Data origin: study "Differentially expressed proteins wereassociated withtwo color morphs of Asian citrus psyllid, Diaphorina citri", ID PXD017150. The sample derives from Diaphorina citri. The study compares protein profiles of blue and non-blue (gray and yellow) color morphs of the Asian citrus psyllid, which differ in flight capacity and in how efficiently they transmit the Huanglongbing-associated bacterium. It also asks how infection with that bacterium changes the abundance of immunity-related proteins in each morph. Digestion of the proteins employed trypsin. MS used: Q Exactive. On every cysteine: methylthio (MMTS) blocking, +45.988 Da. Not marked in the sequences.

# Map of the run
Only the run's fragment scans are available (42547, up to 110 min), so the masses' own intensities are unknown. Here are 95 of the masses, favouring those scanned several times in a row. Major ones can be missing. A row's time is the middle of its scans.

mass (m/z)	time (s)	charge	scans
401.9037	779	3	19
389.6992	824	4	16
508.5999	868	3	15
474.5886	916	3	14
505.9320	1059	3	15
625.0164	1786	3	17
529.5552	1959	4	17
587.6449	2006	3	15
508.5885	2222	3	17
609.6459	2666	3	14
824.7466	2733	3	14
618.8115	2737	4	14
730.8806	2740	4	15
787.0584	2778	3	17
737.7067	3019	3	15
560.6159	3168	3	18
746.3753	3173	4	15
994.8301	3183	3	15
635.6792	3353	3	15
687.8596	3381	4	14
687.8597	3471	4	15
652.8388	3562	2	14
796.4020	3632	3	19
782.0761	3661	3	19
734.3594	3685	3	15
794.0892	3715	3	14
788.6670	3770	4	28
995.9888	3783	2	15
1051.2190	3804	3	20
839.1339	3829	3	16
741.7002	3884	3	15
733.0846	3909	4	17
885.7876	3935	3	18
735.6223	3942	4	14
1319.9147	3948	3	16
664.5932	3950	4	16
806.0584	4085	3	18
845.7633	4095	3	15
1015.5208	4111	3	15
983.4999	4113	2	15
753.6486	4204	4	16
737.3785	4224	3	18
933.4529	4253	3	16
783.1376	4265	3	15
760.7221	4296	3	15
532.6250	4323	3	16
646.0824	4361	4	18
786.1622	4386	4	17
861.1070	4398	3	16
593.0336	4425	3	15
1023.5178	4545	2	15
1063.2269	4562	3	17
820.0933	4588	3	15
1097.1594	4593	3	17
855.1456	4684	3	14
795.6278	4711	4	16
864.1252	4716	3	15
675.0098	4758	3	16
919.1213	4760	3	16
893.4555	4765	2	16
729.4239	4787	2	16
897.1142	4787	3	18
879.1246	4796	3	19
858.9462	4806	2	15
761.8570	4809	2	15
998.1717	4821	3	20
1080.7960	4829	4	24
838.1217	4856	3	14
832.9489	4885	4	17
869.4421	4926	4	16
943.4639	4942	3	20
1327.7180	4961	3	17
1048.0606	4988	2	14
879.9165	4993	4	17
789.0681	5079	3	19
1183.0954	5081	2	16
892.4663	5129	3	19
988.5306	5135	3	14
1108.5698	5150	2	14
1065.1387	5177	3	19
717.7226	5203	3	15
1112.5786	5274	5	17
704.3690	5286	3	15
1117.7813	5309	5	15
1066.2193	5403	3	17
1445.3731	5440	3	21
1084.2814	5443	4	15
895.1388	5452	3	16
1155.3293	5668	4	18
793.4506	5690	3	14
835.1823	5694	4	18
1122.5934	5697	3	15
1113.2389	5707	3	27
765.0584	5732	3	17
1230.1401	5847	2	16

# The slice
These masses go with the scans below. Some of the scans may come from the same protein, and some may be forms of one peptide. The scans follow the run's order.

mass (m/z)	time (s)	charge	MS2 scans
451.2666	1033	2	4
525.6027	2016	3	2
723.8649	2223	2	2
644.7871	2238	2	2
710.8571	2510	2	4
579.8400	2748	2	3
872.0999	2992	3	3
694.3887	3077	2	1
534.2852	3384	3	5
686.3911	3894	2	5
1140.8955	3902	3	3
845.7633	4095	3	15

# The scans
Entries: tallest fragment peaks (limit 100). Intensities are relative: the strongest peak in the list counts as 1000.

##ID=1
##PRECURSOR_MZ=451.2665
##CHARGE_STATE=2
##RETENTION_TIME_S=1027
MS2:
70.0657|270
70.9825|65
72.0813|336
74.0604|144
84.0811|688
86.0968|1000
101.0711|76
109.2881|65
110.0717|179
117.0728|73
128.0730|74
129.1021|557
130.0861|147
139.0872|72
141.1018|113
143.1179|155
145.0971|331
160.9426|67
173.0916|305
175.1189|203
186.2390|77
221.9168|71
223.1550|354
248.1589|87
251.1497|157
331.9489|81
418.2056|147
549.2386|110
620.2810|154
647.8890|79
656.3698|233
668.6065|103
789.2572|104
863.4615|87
Candidates, best first: unassigned

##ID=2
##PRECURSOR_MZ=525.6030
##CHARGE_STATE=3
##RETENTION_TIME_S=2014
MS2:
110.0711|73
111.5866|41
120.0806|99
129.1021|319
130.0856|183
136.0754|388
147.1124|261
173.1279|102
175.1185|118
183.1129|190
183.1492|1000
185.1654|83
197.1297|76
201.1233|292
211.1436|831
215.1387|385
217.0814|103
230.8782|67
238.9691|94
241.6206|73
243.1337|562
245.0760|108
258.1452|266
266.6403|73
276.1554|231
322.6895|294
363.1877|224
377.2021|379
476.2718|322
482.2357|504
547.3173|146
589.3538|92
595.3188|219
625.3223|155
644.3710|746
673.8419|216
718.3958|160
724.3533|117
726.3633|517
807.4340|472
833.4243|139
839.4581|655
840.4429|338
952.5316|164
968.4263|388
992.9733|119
Candidates, best first: not identified

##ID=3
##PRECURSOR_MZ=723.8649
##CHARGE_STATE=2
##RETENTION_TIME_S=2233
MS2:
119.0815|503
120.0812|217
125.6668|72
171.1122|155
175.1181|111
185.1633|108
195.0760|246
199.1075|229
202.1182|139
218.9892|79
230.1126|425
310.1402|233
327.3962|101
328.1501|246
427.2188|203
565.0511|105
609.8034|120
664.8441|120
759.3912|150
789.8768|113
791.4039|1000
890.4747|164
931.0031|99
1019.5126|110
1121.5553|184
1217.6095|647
Candidates, best first: unknown

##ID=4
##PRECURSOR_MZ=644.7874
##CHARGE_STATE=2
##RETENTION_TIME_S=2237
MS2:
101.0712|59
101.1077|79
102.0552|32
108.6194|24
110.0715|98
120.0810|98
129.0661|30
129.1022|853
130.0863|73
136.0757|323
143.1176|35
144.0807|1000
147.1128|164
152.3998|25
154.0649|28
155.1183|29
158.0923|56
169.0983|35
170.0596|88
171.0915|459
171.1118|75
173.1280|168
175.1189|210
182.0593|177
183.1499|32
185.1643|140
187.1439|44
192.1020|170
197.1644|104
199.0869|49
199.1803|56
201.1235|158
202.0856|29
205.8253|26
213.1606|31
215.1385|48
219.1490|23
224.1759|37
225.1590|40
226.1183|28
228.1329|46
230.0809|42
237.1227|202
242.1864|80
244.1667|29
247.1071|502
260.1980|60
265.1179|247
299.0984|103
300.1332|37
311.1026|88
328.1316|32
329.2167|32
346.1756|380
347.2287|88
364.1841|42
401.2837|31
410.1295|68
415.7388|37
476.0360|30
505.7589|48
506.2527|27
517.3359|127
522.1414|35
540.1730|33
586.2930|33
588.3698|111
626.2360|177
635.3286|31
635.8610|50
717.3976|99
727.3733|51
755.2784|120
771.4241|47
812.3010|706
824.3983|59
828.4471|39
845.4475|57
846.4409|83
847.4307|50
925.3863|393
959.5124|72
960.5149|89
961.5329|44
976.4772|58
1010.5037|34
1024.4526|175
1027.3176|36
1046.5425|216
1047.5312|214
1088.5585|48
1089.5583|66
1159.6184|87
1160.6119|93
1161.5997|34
Candidates, best first:
  YTVLGESCSQR (99%)
From: Uncharacterized protein LOC103510798 (LOC103510798, A0A1S3D3N5)
Fragment assignments: 101.0712 = Q immonium, 102.0552 = E immonium, 136.0757 = Y immonium, 158.0923 = y1-NH3, 175.1189 = y1, 237.1227 = a2, 247.1071 = b2-H2O, 265.1179 = b2, 346.1756 = b3-H2O, 364.1841 = b3, 626.2360 = y5, 755.2784 = y6, 812.3010 = y7, 925.3863 = y8, 1024.4526 = y9
Probable co-eluting peptide: KLSIENSDLLR, 2+, precursor 644.37. Ions: 242.1864 = b2, 329.2167 = b3, 401.2837 = y3, 959.5124 = y8, 1046.5425 = y9

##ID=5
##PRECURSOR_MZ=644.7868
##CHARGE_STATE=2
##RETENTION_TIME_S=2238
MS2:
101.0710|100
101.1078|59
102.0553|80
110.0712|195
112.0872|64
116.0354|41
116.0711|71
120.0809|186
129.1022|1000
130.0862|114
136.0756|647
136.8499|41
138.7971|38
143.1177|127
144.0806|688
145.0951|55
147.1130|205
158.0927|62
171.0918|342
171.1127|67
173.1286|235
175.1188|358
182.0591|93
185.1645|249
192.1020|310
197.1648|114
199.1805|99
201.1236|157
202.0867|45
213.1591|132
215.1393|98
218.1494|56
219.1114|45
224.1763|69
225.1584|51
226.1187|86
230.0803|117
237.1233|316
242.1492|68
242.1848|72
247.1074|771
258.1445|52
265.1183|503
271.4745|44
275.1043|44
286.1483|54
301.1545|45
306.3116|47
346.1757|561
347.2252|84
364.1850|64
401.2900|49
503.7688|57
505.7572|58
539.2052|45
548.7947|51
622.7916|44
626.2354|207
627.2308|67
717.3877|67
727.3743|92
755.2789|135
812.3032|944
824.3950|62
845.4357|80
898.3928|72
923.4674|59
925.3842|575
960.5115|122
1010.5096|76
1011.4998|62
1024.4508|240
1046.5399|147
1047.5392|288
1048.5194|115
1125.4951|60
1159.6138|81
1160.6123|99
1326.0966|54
The same precursor as scan 4 and at about the same time. Recurring here: that scan's b2, b3, y1, y5, y6, y7, y8 and y9.
Candidates, best first:
  YTVLGESCSQR (99%)
From: Uncharacterized protein LOC103510798 (LOC103510798, A0A1S3D3N5)
Fragment assignments: 101.0710 = Q immonium, 102.0553 = E immonium, 112.0872 = R-NH3 immonium, 136.0756 = Y immonium, 143.1177 = int LG-CO, 158.0927 = y1-NH3, 171.1127 = int LG, 173.1286 = int TV-CO, 175.1188 = y1, 185.1645 = int VL-CO, 201.1236 = int TV, 213.1591 = int VL, 237.1233 = a2, 247.1074 = b2-H2O, 265.1183 = b2, 286.1483 = y2-NH3, 346.1757 = b3-H2O, 364.1850 = b3, 539.2052 = y4, 626.2354 = y5, 755.2789 = y6, 812.3032 = y7, 925.3842 = y8, 1024.4508 = y9, 1125.4951 = y10

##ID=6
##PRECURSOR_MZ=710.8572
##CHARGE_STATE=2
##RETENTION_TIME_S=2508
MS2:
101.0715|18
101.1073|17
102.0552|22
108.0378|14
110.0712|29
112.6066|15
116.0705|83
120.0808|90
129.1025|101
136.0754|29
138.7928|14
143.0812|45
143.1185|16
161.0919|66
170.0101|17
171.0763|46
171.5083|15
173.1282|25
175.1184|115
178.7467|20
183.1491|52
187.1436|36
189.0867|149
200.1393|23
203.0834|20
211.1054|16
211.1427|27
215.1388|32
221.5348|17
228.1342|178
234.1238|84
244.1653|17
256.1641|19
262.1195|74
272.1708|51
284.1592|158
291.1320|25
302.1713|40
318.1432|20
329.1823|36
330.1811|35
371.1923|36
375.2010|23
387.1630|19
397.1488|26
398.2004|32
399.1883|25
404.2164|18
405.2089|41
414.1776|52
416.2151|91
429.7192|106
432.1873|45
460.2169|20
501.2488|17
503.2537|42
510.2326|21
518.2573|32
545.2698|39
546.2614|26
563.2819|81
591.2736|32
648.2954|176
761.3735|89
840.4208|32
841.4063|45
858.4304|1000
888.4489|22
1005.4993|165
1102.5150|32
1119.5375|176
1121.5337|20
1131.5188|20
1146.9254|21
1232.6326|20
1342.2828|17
Candidates, best first:
  STINFPIGGETER (99%)
From: fumarate hydratase (LOC103512153, A0A1S4EES7)
Fragment assignments: 102.0552 = E immonium, 120.0808 = F immonium, 161.0919 = a2, 171.0763 = b2-H2O, 175.1184 = y1, 183.1491 = int PI-CO, 187.1436 = int TI-CO, 189.0867 = b2, 200.1393 = int IN-CO, 211.1427 = int PI, 215.1388 = int TI, 228.1342 = int IN, 234.1238 = int NF-CO, 262.1195 = int NF, 284.1592 = b3-H2O, 302.1713 = b3, 329.1823 = int TIN, 375.2010 = int INF, 398.2004 = b4-H2O, 399.1883 = b4-NH3, 405.2089 = y3, 416.2151 = b4, 429.7192 = y8^2+, 503.2537 = y9^2+, 545.2698 = b5-H2O, 563.2819 = b5, 591.2736 = y5, 648.2954 = y6, 761.3735 = y7, 840.4208 = y8-H2O, 841.4063 = y8-NH3, 858.4304 = y8, 1005.4993 = y9, 1102.5150 = y10-NH3, 1119.5375 = y10, 1232.6326 = y11

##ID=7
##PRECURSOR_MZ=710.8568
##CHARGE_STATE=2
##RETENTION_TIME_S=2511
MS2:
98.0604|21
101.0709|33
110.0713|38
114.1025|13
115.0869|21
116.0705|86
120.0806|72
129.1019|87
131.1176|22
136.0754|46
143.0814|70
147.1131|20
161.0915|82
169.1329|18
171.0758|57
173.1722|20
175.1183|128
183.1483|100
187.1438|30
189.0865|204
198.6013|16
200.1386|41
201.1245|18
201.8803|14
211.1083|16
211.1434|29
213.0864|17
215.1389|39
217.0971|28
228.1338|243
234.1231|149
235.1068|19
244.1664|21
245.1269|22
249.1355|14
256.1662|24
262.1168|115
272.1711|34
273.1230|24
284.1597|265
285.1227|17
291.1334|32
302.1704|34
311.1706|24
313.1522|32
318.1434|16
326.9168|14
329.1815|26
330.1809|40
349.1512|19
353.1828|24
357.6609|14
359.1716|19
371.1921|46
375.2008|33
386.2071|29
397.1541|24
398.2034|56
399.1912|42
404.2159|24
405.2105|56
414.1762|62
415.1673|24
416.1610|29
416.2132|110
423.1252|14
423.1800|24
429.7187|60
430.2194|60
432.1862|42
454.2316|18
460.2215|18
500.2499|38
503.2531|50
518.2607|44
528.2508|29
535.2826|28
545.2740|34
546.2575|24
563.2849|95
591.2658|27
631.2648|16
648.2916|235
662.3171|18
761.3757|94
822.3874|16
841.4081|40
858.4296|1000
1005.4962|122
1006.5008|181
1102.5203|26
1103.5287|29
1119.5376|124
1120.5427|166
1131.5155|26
Same precursor as scan 6 and at about the same time. Shared peaks include scan 6's y5, y6, y7, y8, y8^2+, y9, y9^2+ and y10.
Candidates, best first:
  STINFPIGGETER (99%)
From: fumarate hydratase (LOC103512153, A0A1S4EES7)
Fragment assignments: 120.0806 = F immonium, 161.0915 = a2, 171.0758 = b2-H2O, 175.1183 = y1, 183.1483 = int PI-CO, 187.1438 = int TI-CO, 189.0865 = b2, 200.1386 = int IN-CO, 211.1434 = int PI, 215.1389 = int TI, 228.1338 = int IN, 234.1231 = int NF-CO, 245.1269 = int FP, 262.1168 = int NF, 284.1597 = b3-H2O, 302.1704 = b3, 311.1706 = int TIN-H2O, 329.1815 = int TIN, 359.1716 = int NFP, 375.2008 = int INF, 398.2034 = b4-H2O, 399.1912 = b4-NH3, 405.2105 = y3, 416.2132 = b4, 429.7187 = y8^2+, 430.2194 = y8^2+ 13C, 454.2316 = int PIGGE, 503.2531 = y9^2+, 535.2826 = a5, 545.2740 = b5-H2O, 546.2575 = b5-NH3, 563.2849 = b5, 591.2658 = y5, 631.2648 = y6-NH3, 648.2916 = y6, 761.3757 = y7, 841.4081 = y8-NH3, 858.4296 = y8, 1005.4962 = y9, 1102.5203 = y10-NH3, 1103.5287 = y10-NH3 13C, 1119.5376 = y10, 1120.5427 = y10 13C

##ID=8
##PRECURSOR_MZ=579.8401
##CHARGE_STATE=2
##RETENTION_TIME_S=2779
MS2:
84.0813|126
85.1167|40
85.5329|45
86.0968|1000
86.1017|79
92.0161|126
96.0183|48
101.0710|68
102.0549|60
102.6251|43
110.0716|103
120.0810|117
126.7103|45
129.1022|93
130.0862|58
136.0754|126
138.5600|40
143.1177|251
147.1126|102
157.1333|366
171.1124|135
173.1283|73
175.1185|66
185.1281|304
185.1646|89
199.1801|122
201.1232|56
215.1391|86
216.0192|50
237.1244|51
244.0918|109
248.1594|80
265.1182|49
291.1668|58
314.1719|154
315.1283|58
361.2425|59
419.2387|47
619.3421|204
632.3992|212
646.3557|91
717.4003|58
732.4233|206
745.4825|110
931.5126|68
Candidates, best first:
  AIEILGGTLGSK (99%)
From: fumarate hydratase (LOC103512153, A0A1S4EES7)
Fragment assignments: 84.0813 = K-NH3 immonium, 86.0968 = L/I immonium, 102.0549 = E immonium, 129.1022 = y1-H2O, 130.0862 = y1-NH3, 143.1177 = int LG-CO, 147.1126 = y1, 157.1333 = a2, 171.1124 = int LG, 185.1281 = b2, 215.1391 = int TL, 291.1668 = y3, 314.1719 = b3, 619.3421 = y7, 732.4233 = y8

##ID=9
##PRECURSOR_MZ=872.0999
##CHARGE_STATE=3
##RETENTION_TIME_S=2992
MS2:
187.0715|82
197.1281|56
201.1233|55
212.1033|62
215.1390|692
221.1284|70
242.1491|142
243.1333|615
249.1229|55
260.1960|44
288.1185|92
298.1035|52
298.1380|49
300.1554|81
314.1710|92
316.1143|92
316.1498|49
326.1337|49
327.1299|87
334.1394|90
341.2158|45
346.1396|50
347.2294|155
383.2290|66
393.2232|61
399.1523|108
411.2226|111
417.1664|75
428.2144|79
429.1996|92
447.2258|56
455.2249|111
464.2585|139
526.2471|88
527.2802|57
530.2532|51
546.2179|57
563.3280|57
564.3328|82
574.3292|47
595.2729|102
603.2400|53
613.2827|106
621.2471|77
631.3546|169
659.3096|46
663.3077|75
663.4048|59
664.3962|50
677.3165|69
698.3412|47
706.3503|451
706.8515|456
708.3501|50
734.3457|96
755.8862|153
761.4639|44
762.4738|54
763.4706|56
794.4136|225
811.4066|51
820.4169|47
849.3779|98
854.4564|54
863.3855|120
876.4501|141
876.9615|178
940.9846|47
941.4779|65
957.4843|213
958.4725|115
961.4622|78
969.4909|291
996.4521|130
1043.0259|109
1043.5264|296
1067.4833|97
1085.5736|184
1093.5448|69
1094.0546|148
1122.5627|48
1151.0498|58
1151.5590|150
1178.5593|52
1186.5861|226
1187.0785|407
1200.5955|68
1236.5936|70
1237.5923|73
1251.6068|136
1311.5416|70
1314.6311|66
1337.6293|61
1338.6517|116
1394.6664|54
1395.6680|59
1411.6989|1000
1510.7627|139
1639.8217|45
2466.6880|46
Candidates, best first:
  IEADTFGELQVPNDKYYGAQTVR (99%)
From: fumarate hydratase (LOC103512153, A0A1S4EES7)
Fragment assignments: 187.0715 = int AD, 197.1281 = int VP, 201.1233 = int TV, 212.1033 = int PN, 215.1390 = a2, 221.1284 = int TF-CO, 242.1491 = int LQ, 243.1333 = b2, 249.1229 = int TF, 288.1185 = int ADT, 298.1035 = int EAD-H2O, 300.1554 = int GEL, 314.1710 = b3, 316.1143 = int EAD, 327.1299 = int PND, 334.1394 = int FGE, 341.2158 = int LQV, 428.2144 = int GELQ, 429.1996 = b4, 447.2258 = int FGEL, 455.2249 = int PNDK, 530.2532 = b5, 574.3292 = y5, 631.3546 = y6, 659.3096 = b6-H2O, 677.3165 = b6, 706.3503 = y12^2+, 706.8515 = y12^2+ 13C, 734.3457 = b7, 755.8862 = y13^2+, 794.4136 = y7, 811.4066 = y14-NH3^2+, 820.4169 = b15-H2O^2+, 863.3855 = b8, 876.4501 = y15^2+, 940.9846 = y16^2+, 941.4779 = y16^2+ 13C, 957.4843 = y8, 969.4909 = y17^2+, 1043.0259 = y18^2+, 1085.5736 = y9, 1093.5448 = y19^2+, 1094.0546 = y19^2+ 13C, 1151.0498 = y20^2+, 1151.5590 = y20^2+ 13C, 1186.5861 = y21^2+, 1187.0785 = y21^2+ 13C, 1200.5955 = y10, 1314.6311 = y11, 1394.6664 = y12-NH3, 1395.6680 = y12-NH3 13C, 1411.6989 = y12, 1510.7627 = y13, 1639.8217 = b15-H2O

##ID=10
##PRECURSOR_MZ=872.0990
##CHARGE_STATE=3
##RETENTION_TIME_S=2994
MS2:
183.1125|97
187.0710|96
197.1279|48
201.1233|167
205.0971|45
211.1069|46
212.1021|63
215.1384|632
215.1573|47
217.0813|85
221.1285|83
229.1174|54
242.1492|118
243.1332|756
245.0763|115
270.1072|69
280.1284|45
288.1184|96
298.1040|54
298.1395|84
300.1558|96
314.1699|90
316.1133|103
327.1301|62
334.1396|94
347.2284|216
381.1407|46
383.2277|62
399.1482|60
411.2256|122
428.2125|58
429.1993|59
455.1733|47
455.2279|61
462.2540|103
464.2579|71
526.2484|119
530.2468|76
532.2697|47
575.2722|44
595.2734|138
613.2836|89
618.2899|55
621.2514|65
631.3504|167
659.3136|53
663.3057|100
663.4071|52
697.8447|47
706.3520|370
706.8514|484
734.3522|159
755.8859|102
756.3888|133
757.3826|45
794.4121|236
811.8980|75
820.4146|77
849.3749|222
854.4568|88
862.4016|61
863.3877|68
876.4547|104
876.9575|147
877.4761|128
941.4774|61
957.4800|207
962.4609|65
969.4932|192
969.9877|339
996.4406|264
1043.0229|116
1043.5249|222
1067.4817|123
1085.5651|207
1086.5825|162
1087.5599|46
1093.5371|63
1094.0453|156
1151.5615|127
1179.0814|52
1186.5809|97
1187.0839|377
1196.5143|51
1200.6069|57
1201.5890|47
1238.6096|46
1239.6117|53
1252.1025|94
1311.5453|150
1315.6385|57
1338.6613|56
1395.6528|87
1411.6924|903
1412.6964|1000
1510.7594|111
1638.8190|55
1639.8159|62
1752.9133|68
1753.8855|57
Same precursor as scan 9 and at about the same time. Shared peaks include that scan's y12^2+, y13, y13^2+, y15^2+, y17^2+, y18^2+, y19^2+ and y21^2+.
Candidates, best first:
  IEADTFGELQVPNDKYYGAQTVR (99%)
From: fumarate hydratase (LOC103512153, A0A1S4EES7)
Fragment assignments: 215.1384 = a2, 243.1332 = b2, 270.1072 = int ADT-H2O, 288.1184 = int ADT, 298.1040 = int EAD-H2O, 300.1558 = int GEL, 314.1699 = b3, 316.1133 = int EAD, 327.1301 = int PND, 334.1396 = int FGE, 428.2125 = int GELQ, 429.1993 = b4, 455.2279 = int KYY, 530.2468 = b5, 618.2899 = int PNDKY, 631.3504 = y6, 697.8447 = y12-NH3^2+, 706.3520 = y12^2+, 706.8514 = y12^2+ 13C, 755.8859 = y13^2+, 756.3888 = y13^2+ 13C, 794.4121 = y7, 863.3877 = b8, 876.4547 = y15^2+, 876.9575 = y15^2+ 13C, 957.4800 = y8, 969.4932 = y17^2+, 969.9877 = y17^2+ 13C, 1043.0229 = y18^2+, 1043.5249 = y18^2+ 13C, 1085.5651 = y9, 1093.5371 = y19^2+, 1094.0453 = y19^2+ 13C, 1186.5809 = y21^2+, 1200.6069 = y10, 1411.6924 = y12, 1412.6964 = y12 13C, 1510.7594 = y13, 1638.8190 = y14, 1639.8159 = b15-H2O

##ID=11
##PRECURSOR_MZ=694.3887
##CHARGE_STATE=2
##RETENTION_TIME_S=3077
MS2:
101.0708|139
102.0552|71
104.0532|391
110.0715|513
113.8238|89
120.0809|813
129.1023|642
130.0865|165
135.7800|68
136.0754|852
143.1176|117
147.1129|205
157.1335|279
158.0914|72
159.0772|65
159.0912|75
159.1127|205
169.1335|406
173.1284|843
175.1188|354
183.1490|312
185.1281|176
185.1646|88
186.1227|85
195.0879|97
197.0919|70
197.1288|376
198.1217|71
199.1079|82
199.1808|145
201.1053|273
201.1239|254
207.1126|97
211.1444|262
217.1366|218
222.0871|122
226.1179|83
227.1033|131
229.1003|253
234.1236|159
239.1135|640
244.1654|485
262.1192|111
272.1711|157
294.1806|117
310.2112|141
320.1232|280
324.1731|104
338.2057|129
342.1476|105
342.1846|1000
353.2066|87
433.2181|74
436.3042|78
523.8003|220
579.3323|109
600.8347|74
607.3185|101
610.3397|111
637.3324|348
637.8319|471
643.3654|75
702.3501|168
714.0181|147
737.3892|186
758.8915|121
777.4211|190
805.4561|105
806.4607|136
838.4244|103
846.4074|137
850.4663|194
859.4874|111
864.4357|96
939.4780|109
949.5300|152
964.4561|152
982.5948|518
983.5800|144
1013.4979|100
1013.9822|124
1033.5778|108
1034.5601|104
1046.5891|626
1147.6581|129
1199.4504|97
Candidates, best first:
  MPLPVITAM(+15.99)GTLK (99%)
From: fumarate hydratase (LOC103512153, A0A1S4EES7)
Fragment assignments: 104.0532 = M immonium, 129.1023 = y1-H2O, 130.0865 = y1-NH3, 147.1129 = y1, 201.1053 = a2, 229.1003 = b2, 310.2112 = int LPV, 324.1731 = b3-H2O, 342.1846 = b3, 523.8003 = y10^2+, 737.3892 = y7, 805.4561 = b8-H2O, 850.4663 = y8, 949.5300 = y9, 982.5948 = y10-CH4SO, 1046.5891 = y10

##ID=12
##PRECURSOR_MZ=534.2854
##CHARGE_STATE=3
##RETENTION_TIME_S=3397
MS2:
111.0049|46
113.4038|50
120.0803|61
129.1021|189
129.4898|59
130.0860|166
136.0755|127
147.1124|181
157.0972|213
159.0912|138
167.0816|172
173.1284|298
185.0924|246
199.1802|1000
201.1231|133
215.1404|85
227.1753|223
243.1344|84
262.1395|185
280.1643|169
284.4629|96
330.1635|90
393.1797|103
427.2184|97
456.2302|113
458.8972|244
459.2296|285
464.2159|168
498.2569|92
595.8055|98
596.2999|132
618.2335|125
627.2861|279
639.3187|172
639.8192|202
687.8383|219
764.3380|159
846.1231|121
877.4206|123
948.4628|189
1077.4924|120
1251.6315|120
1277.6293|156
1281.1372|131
Candidates, best first:
  LIPSLEALHYAMDK (99%)
From: fumarate hydratase (LOC103512153, A0A1S4EES7)
Fragment assignments: 129.1021 = y1-H2O, 130.0860 = y1-NH3, 136.0755 = Y immonium, 147.1124 = y1, 157.0972 = int PS-CO, 167.0816 = int PS-H2O, 173.1284 = int SL-CO, 185.0924 = int PS, 199.1802 = a2, 201.1231 = int SL, 215.1404 = int LE-CO, 227.1753 = b2, 243.1344 = int LE, 262.1395 = y2, 330.1635 = int SLE, 393.1797 = y3, 427.2184 = int PSLE, 458.8972 = y12^3+, 459.2296 = y12^3+ 13C, 464.2159 = y4, 498.2569 = int PSLEA, 595.8055 = y10^2+, 627.2861 = y5, 639.3187 = y11^2+, 639.8192 = y11^2+ 13C, 687.8383 = y12^2+, 764.3380 = y6, 877.4206 = y7, 948.4628 = y8, 1077.4924 = y9, 1277.6293 = y11

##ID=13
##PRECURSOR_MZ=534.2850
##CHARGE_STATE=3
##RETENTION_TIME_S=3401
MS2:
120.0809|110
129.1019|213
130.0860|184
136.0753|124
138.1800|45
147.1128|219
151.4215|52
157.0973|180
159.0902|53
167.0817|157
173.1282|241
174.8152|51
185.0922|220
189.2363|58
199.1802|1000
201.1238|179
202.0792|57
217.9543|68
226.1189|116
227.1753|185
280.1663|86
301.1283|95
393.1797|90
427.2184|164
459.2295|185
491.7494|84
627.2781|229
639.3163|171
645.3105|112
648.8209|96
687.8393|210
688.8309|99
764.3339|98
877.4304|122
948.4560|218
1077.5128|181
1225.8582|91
The same precursor as scan 12 and at about the same time. Shared peaks include scan 12's y3, y5, y6, y7, y8, y9, y11^2+ and y12^2+.
Candidates, best first:
  LIPSLEALHYAMDK (99%)
From: fumarate hydratase (LOC103512153, A0A1S4EES7)
Fragment assignments: 129.1019 = y1-H2O, 130.0860 = y1-NH3, 136.0753 = Y immonium, 147.1128 = y1, 157.0973 = int PS-CO, 167.0817 = int PS-H2O, 173.1282 = int SL-CO, 185.0922 = int PS, 199.1802 = a2, 201.1238 = int SL, 227.1753 = b2, 301.1283 = int HY, 393.1797 = y3, 427.2184 = int PSLE, 627.2781 = y5, 639.3163 = y11^2+, 687.8393 = y12^2+, 764.3339 = y6, 877.4304 = y7, 948.4560 = y8, 1077.5128 = y9

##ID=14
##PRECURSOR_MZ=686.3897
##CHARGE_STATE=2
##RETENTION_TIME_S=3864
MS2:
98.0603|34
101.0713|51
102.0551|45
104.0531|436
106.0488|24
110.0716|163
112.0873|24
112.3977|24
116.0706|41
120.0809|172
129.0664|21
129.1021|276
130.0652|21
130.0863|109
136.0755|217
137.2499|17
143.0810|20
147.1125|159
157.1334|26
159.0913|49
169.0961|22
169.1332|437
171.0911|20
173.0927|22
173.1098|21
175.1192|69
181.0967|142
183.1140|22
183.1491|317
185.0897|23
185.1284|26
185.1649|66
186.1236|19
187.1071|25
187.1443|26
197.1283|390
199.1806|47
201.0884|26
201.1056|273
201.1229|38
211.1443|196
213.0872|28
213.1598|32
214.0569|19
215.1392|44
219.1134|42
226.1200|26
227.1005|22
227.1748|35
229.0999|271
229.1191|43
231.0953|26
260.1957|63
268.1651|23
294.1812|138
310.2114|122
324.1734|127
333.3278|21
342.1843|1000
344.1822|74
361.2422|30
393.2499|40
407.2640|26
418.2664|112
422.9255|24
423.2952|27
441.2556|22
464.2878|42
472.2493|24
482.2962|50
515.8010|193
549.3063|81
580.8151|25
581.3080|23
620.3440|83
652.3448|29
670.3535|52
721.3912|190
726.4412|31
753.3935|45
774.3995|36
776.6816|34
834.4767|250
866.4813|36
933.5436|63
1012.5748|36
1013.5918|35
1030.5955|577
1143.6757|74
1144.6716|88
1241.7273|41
Relative to scan 11, the neutral mass is about 16.00 Da lighter. Shared peaks include scan 11's b2, b3 and y1. Moved by the same mass, divided by the ion's charge: that scan's y7 to 721.3912, y8 to 834.4767, y9 to 933.5436, y10 to 1030.5955, y10^2+ to 515.8010.
Candidates, best first:
  MPLPVITAMGTLK (99%)
From: fumarate hydratase (LOC103512153, A0A1S4EES7)
Fragment assignments: 104.0531 = M immonium, 129.1021 = y1-H2O, 130.0863 = y1-NH3, 147.1125 = y1, 169.1332 = int PV-CO, 173.0927 = int TA, 183.1491 = int PL-CO, 185.1649 = int VI-CO, 187.1443 = int IT-CO, 197.1283 = int PV, 201.1056 = a2, 211.1443 = int PL, 213.1598 = int VI, 215.1392 = int IT, 229.0999 = b2, 260.1957 = y2, 310.2114 = int LPV, 324.1734 = b3-H2O, 342.1843 = b3, 361.2422 = y3, 407.2640 = int PLPV, 418.2664 = y4, 423.2952 = int LPVI, 482.2962 = int PVITA, 515.8010 = y10^2+, 549.3063 = y5, 620.3440 = y6, 721.3912 = y7, 834.4767 = y8, 933.5436 = y9, 1030.5955 = y10, 1143.6757 = y11, 1144.6716 = y11 13C

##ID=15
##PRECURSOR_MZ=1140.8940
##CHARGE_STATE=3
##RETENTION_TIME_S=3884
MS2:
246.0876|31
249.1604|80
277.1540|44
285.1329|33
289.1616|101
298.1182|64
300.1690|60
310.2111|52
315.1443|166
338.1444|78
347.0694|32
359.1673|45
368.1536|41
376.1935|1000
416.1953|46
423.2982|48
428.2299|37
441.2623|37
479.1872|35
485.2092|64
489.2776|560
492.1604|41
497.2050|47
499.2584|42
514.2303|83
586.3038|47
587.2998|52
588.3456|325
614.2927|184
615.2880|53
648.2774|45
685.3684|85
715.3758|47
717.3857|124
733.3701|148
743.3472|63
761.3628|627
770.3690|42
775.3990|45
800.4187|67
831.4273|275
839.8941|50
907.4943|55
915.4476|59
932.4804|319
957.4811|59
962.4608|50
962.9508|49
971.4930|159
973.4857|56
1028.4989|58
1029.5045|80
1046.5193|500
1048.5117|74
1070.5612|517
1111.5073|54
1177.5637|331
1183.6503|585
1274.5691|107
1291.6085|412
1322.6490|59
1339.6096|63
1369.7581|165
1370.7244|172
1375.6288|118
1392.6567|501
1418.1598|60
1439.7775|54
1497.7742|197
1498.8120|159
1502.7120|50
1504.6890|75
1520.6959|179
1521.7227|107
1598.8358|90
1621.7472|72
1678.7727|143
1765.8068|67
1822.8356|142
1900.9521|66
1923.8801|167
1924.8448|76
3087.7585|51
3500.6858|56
Candidates, best first:
  LYAEHFPLVIWQTGSGTQTNMNTNEVISNR (99%)
From: fumarate hydratase (LOC103512153, A0A1S4EES7)
Fragment assignments: 249.1604 = a2, 277.1540 = b2, 285.1329 = int HF, 289.1616 = y2, 300.1690 = int IW, 310.2111 = int PLV, 315.1443 = int WQ, 338.1444 = int AEH, 359.1673 = y3-NH3, 376.1935 = y3, 416.1953 = int WQT, 423.2982 = int PLVI, 428.2299 = int IWQ, 489.2776 = y4, 588.3456 = y5, 614.2927 = b5, 685.3684 = b11^2+, 717.3857 = y6, 733.3701 = a6, 743.3472 = b6-H2O, 761.3628 = b6, 831.4273 = y7, 839.8941 = y15^2+, 915.4476 = y8-NH3, 932.4804 = y8, 971.4930 = b8, 1028.4989 = y9-H2O, 1029.5045 = y9-NH3, 1046.5193 = y9, 1070.5612 = b9, 1177.5637 = y10, 1183.6503 = b10, 1274.5691 = y11-NH3, 1291.6085 = y11, 1375.6288 = y12-NH3, 1392.6567 = y12, 1497.7742 = b12, 1502.7120 = y13-H2O, 1520.6959 = y13, 1598.8358 = b13, 1621.7472 = y14, 1678.7727 = y15, 1765.8068 = y16, 1822.8356 = y17, 1900.9521 = b17, 1923.8801 = y18

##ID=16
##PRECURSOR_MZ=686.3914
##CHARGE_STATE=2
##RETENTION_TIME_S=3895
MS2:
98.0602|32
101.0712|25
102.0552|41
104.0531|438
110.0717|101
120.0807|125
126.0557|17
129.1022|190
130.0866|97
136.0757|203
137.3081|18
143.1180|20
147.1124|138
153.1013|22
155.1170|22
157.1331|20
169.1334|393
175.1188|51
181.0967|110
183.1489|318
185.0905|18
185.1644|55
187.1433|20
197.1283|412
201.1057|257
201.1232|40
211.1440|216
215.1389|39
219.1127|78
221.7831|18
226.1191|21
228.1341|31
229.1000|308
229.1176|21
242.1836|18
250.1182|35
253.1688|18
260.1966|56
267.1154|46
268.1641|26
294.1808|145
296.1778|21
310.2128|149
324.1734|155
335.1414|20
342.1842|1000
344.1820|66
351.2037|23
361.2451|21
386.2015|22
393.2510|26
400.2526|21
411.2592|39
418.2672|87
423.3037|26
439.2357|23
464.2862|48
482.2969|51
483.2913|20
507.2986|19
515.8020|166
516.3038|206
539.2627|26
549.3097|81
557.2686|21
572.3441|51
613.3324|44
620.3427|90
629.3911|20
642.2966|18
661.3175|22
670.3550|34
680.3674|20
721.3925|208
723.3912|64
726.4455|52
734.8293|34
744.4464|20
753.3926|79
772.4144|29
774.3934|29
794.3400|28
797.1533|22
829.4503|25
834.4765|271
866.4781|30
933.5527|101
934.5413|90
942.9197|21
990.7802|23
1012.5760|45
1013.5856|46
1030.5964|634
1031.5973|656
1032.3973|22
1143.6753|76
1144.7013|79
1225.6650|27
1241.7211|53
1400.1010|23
The same precursor as scan 14. Recurring here: that scan's y5, y6, y7, y8, y9, y10, y10^2+ and y11.
Candidates, best first:
  MPLPVITAMGTLK (99%)
From: fumarate hydratase (LOC103512153, A0A1S4EES7)
Fragment assignments: 104.0531 = M immonium, 129.1022 = y1-H2O, 130.0866 = y1-NH3, 147.1124 = y1, 169.1334 = int PV-CO, 183.1489 = int PL-CO, 187.1433 = int IT-CO, 197.1283 = int PV, 201.1057 = a2, 211.1440 = int PL, 215.1389 = int IT, 229.1000 = b2, 260.1966 = y2, 310.2128 = int LPV, 324.1734 = b3-H2O, 342.1842 = b3, 361.2451 = y3, 400.2526 = y4-H2O, 411.2592 = int PVIT, 418.2672 = y4, 439.2357 = b4, 482.2969 = int PVITA, 515.8020 = y10^2+, 516.3038 = y10^2+ 13C, 549.3097 = y5, 572.3441 = y11^2+, 620.3427 = y6, 721.3925 = y7, 834.4765 = y8, 933.5527 = y9, 1012.5760 = y10-H2O, 1013.5856 = y10-H2O 13C, 1030.5964 = y10, 1031.5973 = y10 13C, 1143.6753 = y11, 1225.6650 = b12

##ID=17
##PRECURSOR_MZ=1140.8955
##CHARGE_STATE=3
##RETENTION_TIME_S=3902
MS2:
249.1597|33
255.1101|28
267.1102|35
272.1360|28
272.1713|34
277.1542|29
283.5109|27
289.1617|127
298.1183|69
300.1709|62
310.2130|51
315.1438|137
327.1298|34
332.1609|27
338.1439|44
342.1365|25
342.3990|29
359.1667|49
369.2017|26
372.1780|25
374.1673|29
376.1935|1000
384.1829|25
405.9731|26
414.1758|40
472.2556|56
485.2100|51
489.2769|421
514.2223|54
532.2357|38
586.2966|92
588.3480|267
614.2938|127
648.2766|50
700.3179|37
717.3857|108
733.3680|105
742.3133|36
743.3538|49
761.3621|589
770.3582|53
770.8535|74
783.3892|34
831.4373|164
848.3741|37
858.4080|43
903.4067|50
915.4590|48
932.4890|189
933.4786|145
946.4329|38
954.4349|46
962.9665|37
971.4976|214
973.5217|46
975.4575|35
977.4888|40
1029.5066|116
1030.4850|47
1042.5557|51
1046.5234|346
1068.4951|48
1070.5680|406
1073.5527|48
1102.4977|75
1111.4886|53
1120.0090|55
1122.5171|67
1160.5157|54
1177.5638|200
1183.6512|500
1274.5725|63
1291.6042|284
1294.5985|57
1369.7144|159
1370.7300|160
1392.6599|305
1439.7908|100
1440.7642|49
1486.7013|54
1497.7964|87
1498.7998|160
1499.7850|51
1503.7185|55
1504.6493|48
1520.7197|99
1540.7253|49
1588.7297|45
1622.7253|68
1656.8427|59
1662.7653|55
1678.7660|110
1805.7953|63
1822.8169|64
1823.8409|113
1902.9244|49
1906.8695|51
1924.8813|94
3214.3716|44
The same precursor as scan 15 and at about the same time. The peaks in common include that scan's y8, y9, y10, y11, y12, y13, y15 and y17.
Candidates, best first:
  LYAEHFPLVIWQTGSGTQTNMNTNEVISNR (99%)
From: fumarate hydratase (LOC103512153, A0A1S4EES7)
Fragment assignments: 249.1597 = a2, 267.1102 = int EH, 272.1360 = y2-NH3, 277.1542 = b2, 289.1617 = y2, 300.1709 = int IW, 310.2130 = int PLV, 315.1438 = int WQ, 338.1439 = int AEH, 359.1667 = y3-NH3, 372.1780 = b6-H2O^2+, 374.1673 = int QTGS, 376.1935 = y3, 414.1758 = int EHF, 472.2556 = y4-NH3, 489.2769 = y4, 586.2966 = a5, 588.3480 = y5, 614.2938 = b5, 717.3857 = y6, 733.3680 = a6, 743.3538 = b6-H2O, 761.3621 = b6, 831.4373 = y7, 858.4080 = b7, 903.4067 = y17-NH3^2+, 915.4590 = y8-NH3, 932.4890 = y8, 971.4976 = b8, 1029.5066 = y9-NH3, 1046.5234 = y9, 1070.5680 = b9, 1177.5638 = y10, 1183.6512 = b10, 1274.5725 = y11-NH3, 1291.6042 = y11, 1369.7144 = b11, 1392.6599 = y12, 1497.7964 = b12, 1520.7197 = y13, 1678.7660 = y15, 1805.7953 = y17-NH3, 1822.8169 = y17, 1906.8695 = y18-NH3

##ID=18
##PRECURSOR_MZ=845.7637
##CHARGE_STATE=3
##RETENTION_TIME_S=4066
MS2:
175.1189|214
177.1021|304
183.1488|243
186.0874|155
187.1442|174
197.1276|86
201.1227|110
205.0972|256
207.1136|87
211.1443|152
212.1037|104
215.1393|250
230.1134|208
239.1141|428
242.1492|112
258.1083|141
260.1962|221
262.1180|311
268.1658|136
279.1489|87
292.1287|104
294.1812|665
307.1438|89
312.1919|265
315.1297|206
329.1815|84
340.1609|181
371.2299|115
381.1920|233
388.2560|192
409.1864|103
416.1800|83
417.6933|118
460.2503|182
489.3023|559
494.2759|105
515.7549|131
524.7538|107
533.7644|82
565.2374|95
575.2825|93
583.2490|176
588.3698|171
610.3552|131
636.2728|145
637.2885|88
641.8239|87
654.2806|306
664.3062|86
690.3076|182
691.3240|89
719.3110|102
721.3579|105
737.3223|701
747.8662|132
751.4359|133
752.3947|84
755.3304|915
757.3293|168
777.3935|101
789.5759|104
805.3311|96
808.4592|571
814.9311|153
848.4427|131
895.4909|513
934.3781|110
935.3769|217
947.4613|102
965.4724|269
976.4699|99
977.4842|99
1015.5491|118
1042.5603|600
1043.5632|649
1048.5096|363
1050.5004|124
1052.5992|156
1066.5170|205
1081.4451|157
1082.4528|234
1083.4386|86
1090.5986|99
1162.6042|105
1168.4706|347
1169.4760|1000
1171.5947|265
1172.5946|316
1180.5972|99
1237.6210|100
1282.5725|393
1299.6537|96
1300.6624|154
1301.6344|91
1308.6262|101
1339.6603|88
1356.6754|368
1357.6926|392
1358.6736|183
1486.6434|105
Candidates, best first:
  THTQDATPLTLGQEFSGYVTQLK (98%)
From: fumarate hydratase (LOC103512153, A0A1S4EES7)
Fragment assignments: 183.1488 = int PL-CO, 186.0874 = int GQ, 187.1442 = int LT-CO, 197.1276 = int LT-H2O, 201.1227 = int VT, 211.1443 = int PL, 212.1037 = int TQ-H2O, 215.1393 = int LT, 230.1134 = int TQ, 239.1141 = b2, 242.1492 = int QL, 258.1083 = int QE, 260.1962 = y2, 292.1287 = b5^2+, 294.1812 = int TPL-H2O, 312.1919 = int TPL, 315.1297 = int QDA, 329.1815 = int VTQ, 340.1609 = b3, 371.2299 = y3-NH3, 388.2560 = y3, 416.1800 = int TQDA, 417.6933 = b8-H2O^2+, 489.3023 = y4, 524.7538 = b10-H2O^2+, 533.7644 = b10^2+, 565.2374 = b5-H2O, 583.2490 = b5, 588.3698 = y5, 610.3552 = int PLTLGQ, 636.2728 = b6-H2O, 641.8239 = y11-NH3^2+, 654.2806 = b6, 737.3223 = b7-H2O, 751.4359 = y6, 755.3304 = b7, 777.3935 = y14-NH3^2+, 808.4592 = y7, 895.4909 = y8, 947.4613 = b9-H2O, 965.4724 = b9, 1042.5603 = y9, 1043.5632 = y9 13C, 1048.5096 = b10-H2O, 1066.5170 = b10, 1171.5947 = y10, 1172.5946 = y10 13C, 1299.6537 = y11, 1339.6603 = y12-NH3, 1356.6754 = y12

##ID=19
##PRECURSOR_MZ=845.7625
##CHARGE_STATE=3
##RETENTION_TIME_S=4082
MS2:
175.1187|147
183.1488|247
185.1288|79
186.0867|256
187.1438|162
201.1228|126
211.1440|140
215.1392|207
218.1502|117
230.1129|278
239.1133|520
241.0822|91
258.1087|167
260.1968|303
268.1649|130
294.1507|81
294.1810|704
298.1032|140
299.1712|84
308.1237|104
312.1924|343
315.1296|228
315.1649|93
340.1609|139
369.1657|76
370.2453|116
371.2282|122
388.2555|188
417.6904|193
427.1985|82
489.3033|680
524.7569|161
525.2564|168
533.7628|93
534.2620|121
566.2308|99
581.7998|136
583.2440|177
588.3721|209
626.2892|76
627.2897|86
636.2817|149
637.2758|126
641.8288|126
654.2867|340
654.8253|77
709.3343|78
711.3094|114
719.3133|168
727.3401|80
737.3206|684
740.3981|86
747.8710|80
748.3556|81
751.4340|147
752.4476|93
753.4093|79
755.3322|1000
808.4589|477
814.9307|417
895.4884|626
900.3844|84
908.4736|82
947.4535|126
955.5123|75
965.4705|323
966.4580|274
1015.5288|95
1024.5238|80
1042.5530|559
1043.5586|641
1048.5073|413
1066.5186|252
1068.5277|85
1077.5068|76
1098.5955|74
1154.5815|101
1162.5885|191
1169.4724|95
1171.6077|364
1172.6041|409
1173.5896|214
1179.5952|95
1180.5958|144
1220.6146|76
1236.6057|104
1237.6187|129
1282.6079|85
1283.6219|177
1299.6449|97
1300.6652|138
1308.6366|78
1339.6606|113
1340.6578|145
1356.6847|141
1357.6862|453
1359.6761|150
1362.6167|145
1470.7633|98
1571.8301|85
The same precursor as scan 18 and at about the same time. Recurring here: scan 18's y5, y6, y7, y8, y9, y10, y11 and y12.
Candidates, best first:
  THTQDATPLTLGQEFSGYVTQLK (98%)
From: fumarate hydratase (LOC103512153, A0A1S4EES7)
Fragment assignments: 183.1488 = int PL-CO, 186.0867 = int GQ, 187.1438 = int LT-CO, 201.1228 = int VT, 211.1440 = int PL, 215.1392 = int LT, 230.1129 = int TQ, 239.1133 = b2, 258.1087 = int QE, 260.1968 = y2, 294.1810 = int TPL-H2O, 299.1712 = int LGQ, 308.1237 = int SGY, 312.1924 = int TPL, 315.1296 = int QDA, 340.1609 = b3, 369.1657 = b7-H2O^2+, 370.2453 = y3-H2O, 371.2282 = y3-NH3, 388.2555 = y3, 417.6904 = b8-H2O^2+, 489.3033 = y4, 524.7569 = b10-H2O^2+, 525.2564 = b10-NH3^2+, 533.7628 = b10^2+, 534.2620 = b10^2+ 13C, 583.2440 = b5, 588.3721 = y5, 626.2892 = a6, 636.2817 = b6-H2O, 641.8288 = y11-NH3^2+, 654.2867 = b6, 727.3401 = a7, 737.3206 = b7-H2O, 751.4340 = y6, 755.3322 = b7, 808.4589 = y7, 895.4884 = y8, 947.4535 = b9-H2O, 965.4705 = b9, 1042.5530 = y9, 1043.5586 = y9 13C, 1048.5073 = b10-H2O, 1066.5186 = b10, 1154.5815 = y10-NH3, 1162.5885 = b11-NH3, 1171.6077 = y10, 1172.6041 = y10 13C, 1179.5952 = b11, 1236.6057 = b12, 1237.6187 = b12 13C, 1299.6449 = y11, 1339.6606 = y12-NH3, 1340.6578 = y12-NH3 13C, 1356.6847 = y12

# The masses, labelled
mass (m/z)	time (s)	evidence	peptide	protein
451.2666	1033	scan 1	no label	-
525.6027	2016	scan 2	no label	-
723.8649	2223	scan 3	no label	-
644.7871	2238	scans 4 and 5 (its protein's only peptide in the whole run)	YTVLGESCSQR	Uncharacterized protein LOC103510798 (A0A1S3D3N5) (rests on one peptide)
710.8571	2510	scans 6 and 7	STINFPIGGETER	fumarate hydratase (A0A1S4EES7)
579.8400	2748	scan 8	AIEILGGTLGSK	fumarate hydratase (A0A1S4EES7)
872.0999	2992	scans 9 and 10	IEADTFGELQVPNDKYYGAQTVR	fumarate hydratase (A0A1S4EES7)
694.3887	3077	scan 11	MPLPVITAM(+15.99)GTLK	fumarate hydratase (A0A1S4EES7)
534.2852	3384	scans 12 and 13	LIPSLEALHYAMDK	fumarate hydratase (A0A1S4EES7)
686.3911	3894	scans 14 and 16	MPLPVITAMGTLK	fumarate hydratase (A0A1S4EES7)
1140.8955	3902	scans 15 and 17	LYAEHFPLVIWQTGSGTQTNMNTNEVISNR	fumarate hydratase (A0A1S4EES7)
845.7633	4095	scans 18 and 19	THTQDATPLTLGQEFSGYVTQLK	fumarate hydratase (A0A1S4EES7)

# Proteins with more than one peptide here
- Scans 6, 7, 8, 9, 10, 11, 12, 13, 14, 15, 16, 17, 18 and 19: 7 peptides of fumarate hydratase (LOC103512153, A0A1S4EES7). These scans cover residues 32-80, 112-153, 188-201 and 215-237 of its 309 residues.